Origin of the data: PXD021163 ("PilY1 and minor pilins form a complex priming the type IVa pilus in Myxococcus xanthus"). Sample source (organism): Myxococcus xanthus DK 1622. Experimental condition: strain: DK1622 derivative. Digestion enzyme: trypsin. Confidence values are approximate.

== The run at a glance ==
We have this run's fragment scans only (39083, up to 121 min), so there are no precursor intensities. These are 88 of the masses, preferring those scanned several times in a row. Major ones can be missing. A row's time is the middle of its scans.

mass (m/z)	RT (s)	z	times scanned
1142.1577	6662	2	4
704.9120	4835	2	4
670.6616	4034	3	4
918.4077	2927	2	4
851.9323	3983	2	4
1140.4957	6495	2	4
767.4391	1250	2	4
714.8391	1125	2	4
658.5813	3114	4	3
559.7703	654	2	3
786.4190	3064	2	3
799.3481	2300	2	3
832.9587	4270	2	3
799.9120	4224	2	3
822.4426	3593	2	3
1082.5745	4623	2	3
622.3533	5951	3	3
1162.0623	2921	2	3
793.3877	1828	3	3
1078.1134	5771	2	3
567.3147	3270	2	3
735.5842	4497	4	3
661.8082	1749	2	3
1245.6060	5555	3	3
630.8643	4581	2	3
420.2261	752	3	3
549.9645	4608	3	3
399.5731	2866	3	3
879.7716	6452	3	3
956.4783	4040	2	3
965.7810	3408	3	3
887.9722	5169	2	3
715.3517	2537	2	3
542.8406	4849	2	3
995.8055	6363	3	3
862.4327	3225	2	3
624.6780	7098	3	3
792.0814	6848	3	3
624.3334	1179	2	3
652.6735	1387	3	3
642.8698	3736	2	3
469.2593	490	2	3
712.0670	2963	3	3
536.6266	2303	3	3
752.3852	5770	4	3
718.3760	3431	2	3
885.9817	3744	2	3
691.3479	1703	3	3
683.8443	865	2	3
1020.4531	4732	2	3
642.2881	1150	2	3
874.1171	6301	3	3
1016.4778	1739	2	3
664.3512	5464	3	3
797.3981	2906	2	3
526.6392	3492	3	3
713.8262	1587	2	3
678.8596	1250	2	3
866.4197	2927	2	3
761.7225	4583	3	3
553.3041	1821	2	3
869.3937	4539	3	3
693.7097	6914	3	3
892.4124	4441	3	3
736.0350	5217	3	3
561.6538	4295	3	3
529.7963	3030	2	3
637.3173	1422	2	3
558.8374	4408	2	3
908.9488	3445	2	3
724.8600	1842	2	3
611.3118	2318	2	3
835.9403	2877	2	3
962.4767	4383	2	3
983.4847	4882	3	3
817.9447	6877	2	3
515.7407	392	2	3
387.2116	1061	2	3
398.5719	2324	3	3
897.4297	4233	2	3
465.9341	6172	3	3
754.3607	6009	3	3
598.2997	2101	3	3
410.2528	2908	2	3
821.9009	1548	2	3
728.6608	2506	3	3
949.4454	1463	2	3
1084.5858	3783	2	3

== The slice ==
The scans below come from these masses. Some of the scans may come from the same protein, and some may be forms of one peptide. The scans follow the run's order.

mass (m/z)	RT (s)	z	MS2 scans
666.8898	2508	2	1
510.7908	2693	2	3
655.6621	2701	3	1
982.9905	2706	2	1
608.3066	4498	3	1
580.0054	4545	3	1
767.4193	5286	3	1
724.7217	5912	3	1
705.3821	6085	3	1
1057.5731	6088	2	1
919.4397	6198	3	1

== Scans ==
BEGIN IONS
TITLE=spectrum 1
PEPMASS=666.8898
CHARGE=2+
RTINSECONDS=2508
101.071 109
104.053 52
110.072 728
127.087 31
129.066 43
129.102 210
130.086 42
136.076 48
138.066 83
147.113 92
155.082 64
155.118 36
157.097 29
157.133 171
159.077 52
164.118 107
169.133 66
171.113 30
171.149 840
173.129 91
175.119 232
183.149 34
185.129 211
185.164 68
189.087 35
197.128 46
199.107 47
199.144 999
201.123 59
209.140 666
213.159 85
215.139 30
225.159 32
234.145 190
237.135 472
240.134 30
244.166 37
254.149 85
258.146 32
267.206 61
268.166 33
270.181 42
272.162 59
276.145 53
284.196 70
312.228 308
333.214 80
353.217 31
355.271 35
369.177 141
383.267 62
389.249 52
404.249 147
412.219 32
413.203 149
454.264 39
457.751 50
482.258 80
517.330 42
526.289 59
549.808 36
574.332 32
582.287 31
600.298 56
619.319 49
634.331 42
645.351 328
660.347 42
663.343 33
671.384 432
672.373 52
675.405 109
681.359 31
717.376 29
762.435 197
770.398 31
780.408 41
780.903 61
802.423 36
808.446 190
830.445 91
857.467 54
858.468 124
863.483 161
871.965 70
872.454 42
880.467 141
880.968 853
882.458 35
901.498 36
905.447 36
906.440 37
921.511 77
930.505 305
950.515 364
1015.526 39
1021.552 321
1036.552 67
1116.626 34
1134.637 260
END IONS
Best hit: VVLASTSGTIAVSK
Match probability: 99%
Matched peaks: [(147.113, "y1"), (234.145, "y2"), (333.214, "y3"), (404.249, "y4"), (517.330, "y5"), (675.405, "y7"), (762.435, "y8"), (863.483, "y9"), (950.515, "y10"), (1021.552, "y11"), (1134.637, "y12"), (199.144, "b2"), (312.228, "b3"), (383.267, "b4"), (129.102, "y1-H2O"), (130.086, "y1-NH3"), (1116.626, "y12-H2O"), (171.149, "a2"), (355.271, "a4"), (240.134, "int(AVS-H2O)"), (254.149, "int(LAS-H2O)"), (258.146, "int(AVS)"), (272.162, "int(LAS)"), (284.196, "int(VLA)")]

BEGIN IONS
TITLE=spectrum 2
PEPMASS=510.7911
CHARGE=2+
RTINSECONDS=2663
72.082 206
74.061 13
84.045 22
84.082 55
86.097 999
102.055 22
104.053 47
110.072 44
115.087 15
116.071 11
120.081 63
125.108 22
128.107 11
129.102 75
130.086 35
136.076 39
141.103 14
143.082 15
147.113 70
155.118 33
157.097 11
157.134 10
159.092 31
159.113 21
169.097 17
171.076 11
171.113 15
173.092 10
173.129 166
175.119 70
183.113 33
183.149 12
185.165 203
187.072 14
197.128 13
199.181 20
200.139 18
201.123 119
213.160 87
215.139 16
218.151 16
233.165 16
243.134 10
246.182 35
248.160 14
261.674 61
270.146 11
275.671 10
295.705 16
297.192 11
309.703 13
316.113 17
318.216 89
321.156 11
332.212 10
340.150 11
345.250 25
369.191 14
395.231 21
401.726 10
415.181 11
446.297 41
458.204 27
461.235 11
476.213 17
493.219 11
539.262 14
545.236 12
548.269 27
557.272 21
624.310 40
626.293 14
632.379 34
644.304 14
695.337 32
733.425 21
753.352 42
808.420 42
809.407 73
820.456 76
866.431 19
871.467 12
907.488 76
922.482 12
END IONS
Best hit: LSSTWTVVK
Match probability: 99%
Matched peaks: [(147.113, "y1"), (246.182, "y2"), (345.250, "y3"), (446.297, "y4"), (632.379, "y5"), (733.425, "y6"), (820.456, "y7"), (907.488, "y8"), (201.123, "b2"), (129.102, "y1-H2O"), (130.086, "y1-NH3"), (215.139, "y4-NH3++"), (401.726, "y7-H2O++"), (183.113, "b2-H2O"), (270.146, "b3-H2O"), (557.272, "b5-H2O"), (173.129, "a2"), (476.213, "int(STWT)"), (72.082, "imm V"), (74.061, "imm T"), (84.082, "imm K-NH3"), (86.097, "imm L/I"), (159.092, "imm W")]

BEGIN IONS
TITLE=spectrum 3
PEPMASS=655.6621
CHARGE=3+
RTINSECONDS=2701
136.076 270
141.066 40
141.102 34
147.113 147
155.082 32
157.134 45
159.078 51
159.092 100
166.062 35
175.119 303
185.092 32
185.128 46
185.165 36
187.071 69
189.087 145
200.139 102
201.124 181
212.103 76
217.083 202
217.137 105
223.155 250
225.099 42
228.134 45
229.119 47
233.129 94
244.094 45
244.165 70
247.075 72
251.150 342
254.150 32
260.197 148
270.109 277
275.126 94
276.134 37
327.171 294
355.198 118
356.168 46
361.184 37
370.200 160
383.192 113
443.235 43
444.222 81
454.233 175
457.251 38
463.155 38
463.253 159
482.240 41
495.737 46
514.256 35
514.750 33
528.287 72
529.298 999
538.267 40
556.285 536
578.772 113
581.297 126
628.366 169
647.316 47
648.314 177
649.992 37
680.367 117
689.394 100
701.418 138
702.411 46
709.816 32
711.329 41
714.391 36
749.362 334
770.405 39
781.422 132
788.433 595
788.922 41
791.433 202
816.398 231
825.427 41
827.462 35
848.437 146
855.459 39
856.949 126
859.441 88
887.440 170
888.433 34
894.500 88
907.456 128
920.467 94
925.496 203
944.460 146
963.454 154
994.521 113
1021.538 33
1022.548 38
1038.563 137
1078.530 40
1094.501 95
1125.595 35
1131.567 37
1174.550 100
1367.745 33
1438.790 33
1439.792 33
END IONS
Best hit: SRPSGAPYAGTEYVPGDLK
Match probability: 99%
Matched peaks: [(147.113, "y1"), (260.197, "y2"), (529.298, "y5"), (628.366, "y6"), (791.433, "y7"), (920.467, "y8"), (1078.530, "y10"), (556.285, "b6"), (327.171, "b7++"), (816.398, "b8"), (887.440, "b9"), (444.222, "b9++"), (944.460, "b10"), (1174.550, "b12"), (1131.567, "y11-H2O"), (648.314, "y12-NH3++"), (538.267, "b6-H2O"), (514.256, "b11-H2O++"), (514.750, "b11-NH3++"), (578.772, "b12-H2O++"), (528.287, "a6"), (859.441, "a9"), (649.992, "p-NH3+++"), (254.150, "int(VPG)"), (270.109, "int(PGD)"), (383.192, "int(PGDL)"), (136.076, "imm Y")]

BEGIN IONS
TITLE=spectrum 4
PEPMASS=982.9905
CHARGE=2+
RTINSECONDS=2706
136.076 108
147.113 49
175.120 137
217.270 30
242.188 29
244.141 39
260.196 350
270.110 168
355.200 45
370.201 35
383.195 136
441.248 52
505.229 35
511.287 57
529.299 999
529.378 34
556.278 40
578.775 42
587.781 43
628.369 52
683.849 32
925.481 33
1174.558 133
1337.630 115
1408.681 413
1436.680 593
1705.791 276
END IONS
Same neutral mass as scan 3, at another charge and at about the same time. Recurring here: scan 3's b6, b12, y1, y2, y5 and y6.
Best hit: SRPSGAPYAGTEYVPGDLK
Match probability: 90%
Matched peaks: [(147.113, "y1"), (260.196, "y2"), (529.299, "y5"), (628.369, "y6"), (244.141, "b2"), (556.278, "b6"), (1174.558, "b12"), (587.781, "b12++"), (1337.630, "b13"), (1436.680, "b14"), (1705.791, "b17"), (242.188, "y2-H2O"), (511.287, "y5-H2O"), (578.775, "b12-H2O++"), (270.110, "int(PGD)"), (383.195, "int(PGDL)"), (136.076, "imm Y")]

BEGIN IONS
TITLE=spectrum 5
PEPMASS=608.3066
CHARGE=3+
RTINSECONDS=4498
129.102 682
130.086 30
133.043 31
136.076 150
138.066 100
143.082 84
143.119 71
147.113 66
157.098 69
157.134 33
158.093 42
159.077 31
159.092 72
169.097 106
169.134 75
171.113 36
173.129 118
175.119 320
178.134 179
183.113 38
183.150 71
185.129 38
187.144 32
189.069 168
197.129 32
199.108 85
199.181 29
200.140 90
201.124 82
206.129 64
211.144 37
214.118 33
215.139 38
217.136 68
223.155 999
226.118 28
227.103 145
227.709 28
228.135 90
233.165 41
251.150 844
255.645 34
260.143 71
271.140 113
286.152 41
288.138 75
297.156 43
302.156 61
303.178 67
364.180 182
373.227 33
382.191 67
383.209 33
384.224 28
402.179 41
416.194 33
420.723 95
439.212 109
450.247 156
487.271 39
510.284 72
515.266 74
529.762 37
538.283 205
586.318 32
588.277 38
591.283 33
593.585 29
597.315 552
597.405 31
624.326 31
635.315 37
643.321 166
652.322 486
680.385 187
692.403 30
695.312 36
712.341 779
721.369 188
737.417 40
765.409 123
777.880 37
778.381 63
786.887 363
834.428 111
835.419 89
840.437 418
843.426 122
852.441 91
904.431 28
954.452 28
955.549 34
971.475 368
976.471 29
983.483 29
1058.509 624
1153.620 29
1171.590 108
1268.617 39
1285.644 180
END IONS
Best hit: HLMGVNLSMKDFFQR
Match probability: 99%
Matched peaks: [(175.119, "y1"), (303.178, "y2"), (450.247, "y3"), (597.315, "y4"), (712.341, "y5"), (840.437, "y6"), (420.723, "y6++"), (971.475, "y7"), (1058.509, "y8"), (529.762, "y8++"), (1171.590, "y9"), (1285.644, "y10"), (643.321, "y10++"), (721.369, "y12++"), (786.887, "y13++"), (843.426, "y14++"), (251.150, "b2"), (382.191, "b3"), (439.212, "b4"), (538.283, "b5"), (652.322, "b6"), (765.409, "b7"), (383.209, "b7++"), (852.441, "b8"), (983.483, "b9"), (158.093, "y1-NH3"), (286.152, "y2-NH3"), (695.312, "y5-NH3"), (954.452, "y7-NH3"), (1268.617, "y10-NH3"), (777.880, "y13-H2O++"), (778.381, "y13-NH3++"), (364.180, "b3-H2O"), (834.428, "b8-H2O"), (835.419, "b8-NH3"), (223.155, "a2"), (510.284, "a5"), (624.326, "a6"), (737.417, "a7"), (129.102, "int(GV-CO)"), (157.098, "int(GV)"), (173.129, "int(LS-CO)"), (183.113, "int(LS-H2O)"), (189.069, "int(MG)"), (200.140, "int(NL-CO)"), (201.124, "int(LS)"), (214.118, "int(VN)"), (228.135, "int(NL)"), (260.143, "int(MK)"), (271.140, "int(GVN)"), (288.138, "int(MGV)"), (302.156, "int(LMG)"), (384.224, "int(GVNL)"), (402.179, "int(MGVN)")]

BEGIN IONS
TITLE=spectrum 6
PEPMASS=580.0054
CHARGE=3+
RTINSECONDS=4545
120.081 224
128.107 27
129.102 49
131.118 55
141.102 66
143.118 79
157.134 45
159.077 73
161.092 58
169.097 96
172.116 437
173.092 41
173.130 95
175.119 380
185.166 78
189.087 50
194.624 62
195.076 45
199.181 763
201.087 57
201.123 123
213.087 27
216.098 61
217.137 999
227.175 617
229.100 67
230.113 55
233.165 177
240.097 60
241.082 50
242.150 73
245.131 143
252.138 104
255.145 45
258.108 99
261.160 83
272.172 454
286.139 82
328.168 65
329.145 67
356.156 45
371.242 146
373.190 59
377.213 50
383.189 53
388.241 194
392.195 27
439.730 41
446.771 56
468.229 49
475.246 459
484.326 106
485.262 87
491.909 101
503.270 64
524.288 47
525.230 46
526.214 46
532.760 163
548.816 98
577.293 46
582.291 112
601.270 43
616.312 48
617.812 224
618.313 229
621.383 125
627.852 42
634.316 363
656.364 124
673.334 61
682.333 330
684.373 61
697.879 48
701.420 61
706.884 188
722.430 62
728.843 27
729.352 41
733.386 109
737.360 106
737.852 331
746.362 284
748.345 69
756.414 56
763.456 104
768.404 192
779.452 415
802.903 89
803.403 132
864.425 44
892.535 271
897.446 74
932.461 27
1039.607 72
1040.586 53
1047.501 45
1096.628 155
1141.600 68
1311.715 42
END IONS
Best hit: LLVTGGTGFLGTHLVPR
Match probability: 99%
Matched peaks: [(175.119, "y1"), (272.172, "y2"), (371.242, "y3"), (484.326, "y4"), (621.383, "y5"), (722.430, "y6"), (779.452, "y7"), (892.535, "y8"), (446.771, "y8++"), (1039.607, "y9"), (1096.628, "y10"), (548.816, "y10++"), (1311.715, "y13"), (656.364, "y13++"), (706.884, "y14++"), (756.414, "y15++"), (227.175, "b2"), (627.852, "b13++"), (255.145, "y2-NH3"), (697.879, "y14-H2O++"), (199.181, "a2"), (216.098, "int(TGG)"), (120.081, "imm F")]

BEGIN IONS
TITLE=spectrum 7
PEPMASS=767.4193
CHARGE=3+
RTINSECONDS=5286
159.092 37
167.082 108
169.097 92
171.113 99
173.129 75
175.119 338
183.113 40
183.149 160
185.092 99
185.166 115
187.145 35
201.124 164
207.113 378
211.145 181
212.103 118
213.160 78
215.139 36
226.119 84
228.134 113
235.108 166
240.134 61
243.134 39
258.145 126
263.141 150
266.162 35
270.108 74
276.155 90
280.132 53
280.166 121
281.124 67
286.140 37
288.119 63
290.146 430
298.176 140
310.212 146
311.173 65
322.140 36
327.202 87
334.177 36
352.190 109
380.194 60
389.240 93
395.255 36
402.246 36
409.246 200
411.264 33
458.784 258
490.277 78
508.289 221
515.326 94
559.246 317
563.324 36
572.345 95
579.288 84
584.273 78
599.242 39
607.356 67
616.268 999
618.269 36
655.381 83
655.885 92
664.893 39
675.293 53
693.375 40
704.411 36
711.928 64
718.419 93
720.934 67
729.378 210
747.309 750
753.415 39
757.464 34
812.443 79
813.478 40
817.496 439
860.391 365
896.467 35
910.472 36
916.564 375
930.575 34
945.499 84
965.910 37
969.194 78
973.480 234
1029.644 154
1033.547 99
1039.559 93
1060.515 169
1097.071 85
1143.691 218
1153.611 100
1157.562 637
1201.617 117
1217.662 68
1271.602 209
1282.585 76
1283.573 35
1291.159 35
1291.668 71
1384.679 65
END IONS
Best hit: KHEIPLVVLNPSLLMGPGDDR
Match probability: 99%
Matched peaks: [(175.119, "y1"), (290.146, "y2"), (559.246, "y5"), (280.132, "y5++"), (616.268, "y6"), (747.309, "y7"), (860.391, "y8"), (973.480, "y9"), (1060.515, "y10"), (1157.562, "y11"), (579.288, "y11++"), (1271.602, "y12"), (1384.679, "y13"), (266.162, "b2"), (508.289, "b4"), (718.419, "b6"), (817.496, "b7"), (409.246, "b7++"), (916.564, "b8"), (458.784, "b8++"), (1029.644, "b9"), (515.326, "b9++"), (1143.691, "b10"), (572.345, "b10++"), (720.934, "b13++"), (599.242, "y6-NH3"), (490.277, "b4-H2O"), (655.381, "b12-H2O++"), (655.885, "b12-NH3++"), (711.928, "b13-H2O++"), (167.082, "int(PS-H2O)"), (173.129, "int(SL-CO)"), (183.113, "int(SL-H2O)"), (183.149, "int(IP-CO)"), (185.092, "int(PS)"), (185.166, "int(LV-CO)"), (201.124, "int(SL)"), (211.145, "int(IP)"), (212.103, "int(NP)"), (213.160, "int(LV)"), (215.139, "int(EI-CO)"), (228.134, "int(LN)"), (243.134, "int(EI)"), (270.108, "int(PGD)"), (280.166, "int(PSL-H2O)"), (298.176, "int(PSL)"), (310.212, "int(PLV)"), (327.202, "int(VLN)"), (380.194, "int(HEI)")]

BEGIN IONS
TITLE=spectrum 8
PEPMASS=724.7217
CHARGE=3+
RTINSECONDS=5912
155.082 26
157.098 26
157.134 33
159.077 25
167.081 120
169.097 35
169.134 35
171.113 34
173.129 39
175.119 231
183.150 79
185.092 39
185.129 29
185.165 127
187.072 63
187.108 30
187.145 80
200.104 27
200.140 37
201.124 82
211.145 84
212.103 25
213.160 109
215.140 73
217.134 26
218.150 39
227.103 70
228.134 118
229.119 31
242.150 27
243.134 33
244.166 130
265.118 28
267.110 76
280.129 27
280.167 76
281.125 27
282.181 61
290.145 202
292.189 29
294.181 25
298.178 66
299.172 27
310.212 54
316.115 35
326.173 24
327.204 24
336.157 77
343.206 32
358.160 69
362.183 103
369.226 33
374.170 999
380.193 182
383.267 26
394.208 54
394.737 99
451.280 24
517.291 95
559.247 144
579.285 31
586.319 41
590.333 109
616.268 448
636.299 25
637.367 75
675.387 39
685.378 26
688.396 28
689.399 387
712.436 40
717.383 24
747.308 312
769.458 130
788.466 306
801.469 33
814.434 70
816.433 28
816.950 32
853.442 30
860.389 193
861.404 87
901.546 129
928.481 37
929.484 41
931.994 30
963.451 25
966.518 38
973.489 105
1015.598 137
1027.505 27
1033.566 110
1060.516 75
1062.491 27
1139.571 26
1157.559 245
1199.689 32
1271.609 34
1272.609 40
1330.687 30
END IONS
Against scan 7, this peptide measures about 128.09 Da lighter. The peaks in common include scan 7's y6, y7, y8, y9, y10, y11, y11++ and y12. Moved by the same mass, divided by the ion's charge: that scan's b4 to 380.193 (b3 here), b6 to 590.333 (b5 here), b7 to 689.399 (b6 here), b8 to 788.466 (b7 here), b8++ to 394.737 (b7++ here).
Best hit: HEIPLVVLNPSLLMGPGDDR
Match probability: 99%
Matched peaks: [(175.119, "y1"), (290.145, "y2"), (559.247, "y5"), (280.129, "y5++"), (616.268, "y6"), (747.308, "y7"), (860.389, "y8"), (973.489, "y9"), (1060.516, "y10"), (1157.559, "y11"), (579.285, "y11++"), (1271.609, "y12"), (636.299, "y12++"), (267.110, "b2"), (380.193, "b3"), (590.333, "b5"), (689.399, "b6"), (788.466, "b7"), (394.737, "b7++"), (901.546, "b8"), (451.280, "b8++"), (1015.598, "b9"), (1199.689, "b11"), (362.183, "b3-H2O"), (155.082, "int(GP)"), (157.098, "int(PS-CO)"), (167.081, "int(PS-H2O)"), (173.129, "int(SL-CO)"), (183.150, "int(IP-CO)"), (185.092, "int(PS)"), (185.165, "int(LV-CO)"), (200.140, "int(LN-CO)"), (201.124, "int(SL)"), (211.145, "int(IP)"), (212.103, "int(NP)"), (213.160, "int(LV)"), (215.140, "int(EI-CO)"), (228.134, "int(LN)"), (243.134, "int(EI)"), (280.167, "int(PSL-H2O)"), (298.178, "int(PSL)"), (310.212, "int(PLV)"), (327.204, "int(VLN)"), (1272.609, "y12 13C")]

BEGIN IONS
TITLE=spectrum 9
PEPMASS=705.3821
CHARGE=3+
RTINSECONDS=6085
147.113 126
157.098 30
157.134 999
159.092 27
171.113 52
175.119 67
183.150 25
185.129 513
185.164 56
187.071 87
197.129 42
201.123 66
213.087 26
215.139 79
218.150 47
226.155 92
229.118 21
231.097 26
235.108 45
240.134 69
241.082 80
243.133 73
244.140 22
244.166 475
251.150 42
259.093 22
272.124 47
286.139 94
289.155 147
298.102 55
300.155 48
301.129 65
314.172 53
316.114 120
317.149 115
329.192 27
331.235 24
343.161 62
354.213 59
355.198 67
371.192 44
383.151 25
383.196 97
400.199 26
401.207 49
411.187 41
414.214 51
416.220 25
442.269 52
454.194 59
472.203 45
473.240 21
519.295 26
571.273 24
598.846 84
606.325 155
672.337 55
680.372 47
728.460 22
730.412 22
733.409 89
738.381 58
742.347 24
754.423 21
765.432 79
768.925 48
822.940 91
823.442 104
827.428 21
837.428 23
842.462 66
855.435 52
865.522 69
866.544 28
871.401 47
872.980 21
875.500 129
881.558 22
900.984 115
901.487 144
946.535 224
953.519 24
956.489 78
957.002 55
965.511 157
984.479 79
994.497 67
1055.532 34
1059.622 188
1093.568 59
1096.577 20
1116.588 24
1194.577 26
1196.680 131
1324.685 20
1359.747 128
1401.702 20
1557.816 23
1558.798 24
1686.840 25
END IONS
Best hit: ALEGVDAVYHLAGLVSFQPK
Match probability: 99%
Matched peaks: [(147.113, "y1"), (244.166, "y2"), (519.295, "y4"), (606.325, "y5"), (875.500, "y8"), (946.535, "y9"), (1059.622, "y10"), (1196.680, "y11"), (598.846, "y11++"), (1359.747, "y12"), (680.372, "y12++"), (765.432, "y14++"), (822.940, "y15++"), (900.984, "y17++"), (965.511, "y18++"), (185.129, "b2"), (314.172, "b3"), (371.192, "b4"), (1055.532, "b10"), (226.155, "y2-H2O"), (354.213, "y3-H2O"), (355.198, "y3-NH3"), (956.489, "y18-H2O++"), (957.002, "y18-NH3++"), (157.134, "a2"), (157.098, "int(GV)"), (171.113, "int(AV)"), (187.071, "int(EG)"), (215.139, "int(LE-CO)"), (235.108, "int(SF)"), (243.133, "int(LE)"), (251.150, "int(HL)"), (272.124, "int(GVD)"), (286.139, "int(EGV)"), (300.155, "int(LEG)"), (301.129, "int(YH)"), (343.161, "int(GVDA)"), (400.199, "int(VYH)"), (414.214, "int(YHL)"), (823.442, "y15++ 13C"), (901.487, "y17++ 13C")]

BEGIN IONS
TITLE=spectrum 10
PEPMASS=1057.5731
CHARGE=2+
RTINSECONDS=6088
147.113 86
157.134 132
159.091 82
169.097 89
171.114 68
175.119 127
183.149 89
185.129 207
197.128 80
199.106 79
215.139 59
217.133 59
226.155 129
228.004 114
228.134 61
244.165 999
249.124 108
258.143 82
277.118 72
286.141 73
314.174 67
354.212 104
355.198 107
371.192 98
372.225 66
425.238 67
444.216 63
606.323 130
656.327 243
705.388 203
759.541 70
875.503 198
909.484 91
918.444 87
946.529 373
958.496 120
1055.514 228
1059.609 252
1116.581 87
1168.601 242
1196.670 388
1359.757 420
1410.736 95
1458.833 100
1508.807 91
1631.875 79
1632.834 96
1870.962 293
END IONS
Same neutral mass as scan 9, at another charge and at about the same time. Shared peaks include scan 9's y1, y2, y5, y8, y9, y10, y11 and y12.
Best hit: ALEGVDAVYHLAGLVSFQPK
Match probability: 99%
Matched peaks: [(147.113, "y1"), (244.165, "y2"), (372.225, "y3"), (606.323, "y5"), (705.388, "y6"), (875.503, "y8"), (946.529, "y9"), (1059.609, "y10"), (1196.670, "y11"), (1359.757, "y12"), (1458.833, "y13"), (185.129, "b2"), (314.174, "b3"), (371.192, "b4"), (656.327, "b7"), (918.444, "b9"), (1055.514, "b10"), (1168.601, "b11"), (1508.807, "b15"), (1870.962, "b18"), (226.155, "y2-H2O"), (354.212, "y3-H2O"), (355.198, "y3-NH3"), (157.134, "a2"), (171.114, "int(AV)"), (286.141, "int(EGV)")]

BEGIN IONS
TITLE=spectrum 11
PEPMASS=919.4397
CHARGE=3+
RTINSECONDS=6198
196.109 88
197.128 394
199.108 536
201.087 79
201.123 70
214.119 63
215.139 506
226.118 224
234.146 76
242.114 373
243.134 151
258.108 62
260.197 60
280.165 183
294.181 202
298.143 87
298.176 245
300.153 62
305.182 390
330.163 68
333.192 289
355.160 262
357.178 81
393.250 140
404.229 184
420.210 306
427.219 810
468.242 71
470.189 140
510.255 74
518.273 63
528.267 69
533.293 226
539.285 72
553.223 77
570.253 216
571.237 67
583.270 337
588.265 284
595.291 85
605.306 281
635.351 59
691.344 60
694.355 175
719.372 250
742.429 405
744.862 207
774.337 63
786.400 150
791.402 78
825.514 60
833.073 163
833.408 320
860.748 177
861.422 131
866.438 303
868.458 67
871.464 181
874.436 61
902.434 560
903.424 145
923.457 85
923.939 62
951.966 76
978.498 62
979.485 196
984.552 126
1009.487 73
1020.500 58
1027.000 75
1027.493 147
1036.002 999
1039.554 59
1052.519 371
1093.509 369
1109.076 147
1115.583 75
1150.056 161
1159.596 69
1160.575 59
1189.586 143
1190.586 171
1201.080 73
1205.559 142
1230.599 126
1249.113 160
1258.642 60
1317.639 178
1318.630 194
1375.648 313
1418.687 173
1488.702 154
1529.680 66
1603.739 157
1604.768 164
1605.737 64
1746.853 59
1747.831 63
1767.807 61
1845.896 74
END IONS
Best hit: GTTPTLDPQEIDIGEHWFWLDASK
Match probability: 90%
Matched peaks: [(234.146, "y2"), (305.182, "y3"), (420.210, "y4"), (533.293, "y5"), (719.372, "y6"), (866.438, "y7"), (1052.519, "y8"), (1189.586, "y9"), (595.291, "y9++"), (1318.630, "y10"), (1375.648, "y11"), (1488.702, "y12"), (744.862, "y12++"), (1603.739, "y13"), (1845.896, "y15"), (923.457, "y15++"), (1036.002, "y17++"), (1093.509, "y18++"), (1150.056, "y19++"), (1249.113, "y21++"), (833.073, "y21+++"), (357.178, "b4"), (1027.000, "y17-H2O++"), (1027.493, "y17-NH3++"), (242.114, "b3-H2O"), (300.153, "int(TTP)"), (355.160, "int(PQE)"), (427.219, "int(PTLD)"), (468.242, "int(PQEI)"), (470.189, "int(DPQE)"), (583.270, "int(PQEID)"), (833.408, "y21+++ 13C"), (1190.586, "y9 13C")]

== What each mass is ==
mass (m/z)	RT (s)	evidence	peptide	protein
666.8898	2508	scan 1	VVLASTSGTIAVSK	NAD dependent epimerase/dehydratase family protein (Q1DC44)
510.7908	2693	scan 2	LSSTWTVVK	NAD dependent epimerase/dehydratase family protein (Q1DC44)
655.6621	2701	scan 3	SRPSGAPYAGTEYVPGDLK	NAD dependent epimerase/dehydratase family protein (Q1DC44)
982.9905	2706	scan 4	SRPSGAPYAGTEYVPGDLK	NAD dependent epimerase/dehydratase family protein (Q1DC44)
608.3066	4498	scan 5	HLMGVNLSMKDFFQR	NAD dependent epimerase/dehydratase family protein (Q1DC44)
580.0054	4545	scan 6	LLVTGGTGFLGTHLVPR	NAD dependent epimerase/dehydratase family protein (Q1DC44)
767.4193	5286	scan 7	KHEIPLVVLNPSLLMGPGDDR	NAD dependent epimerase/dehydratase family protein (Q1DC44)
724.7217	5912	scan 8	HEIPLVVLNPSLLMGPGDDR	NAD dependent epimerase/dehydratase family protein (Q1DC44)
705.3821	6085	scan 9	ALEGVDAVYHLAGLVSFQPK	NAD dependent epimerase/dehydratase family protein (Q1DC44)
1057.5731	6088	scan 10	ALEGVDAVYHLAGLVSFQPK	NAD dependent epimerase/dehydratase family protein (Q1DC44)
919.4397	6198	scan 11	GTTPTLDPQEIDIGEHWFWLDASK	NAD dependent epimerase/dehydratase family protein (Q1DC44)

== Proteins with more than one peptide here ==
- Scans 1, 2, 3, 4, 5, 6, 7, 8, 9, 10 and 11: 9 peptides of NAD dependent epimerase/dehydratase family protein (MXAN_1527, Q1DC44). These scans cover residues 3-19, 33-51, 59-78, 106-119, 157-186, 225-239 and 273-296 of its 342 residues.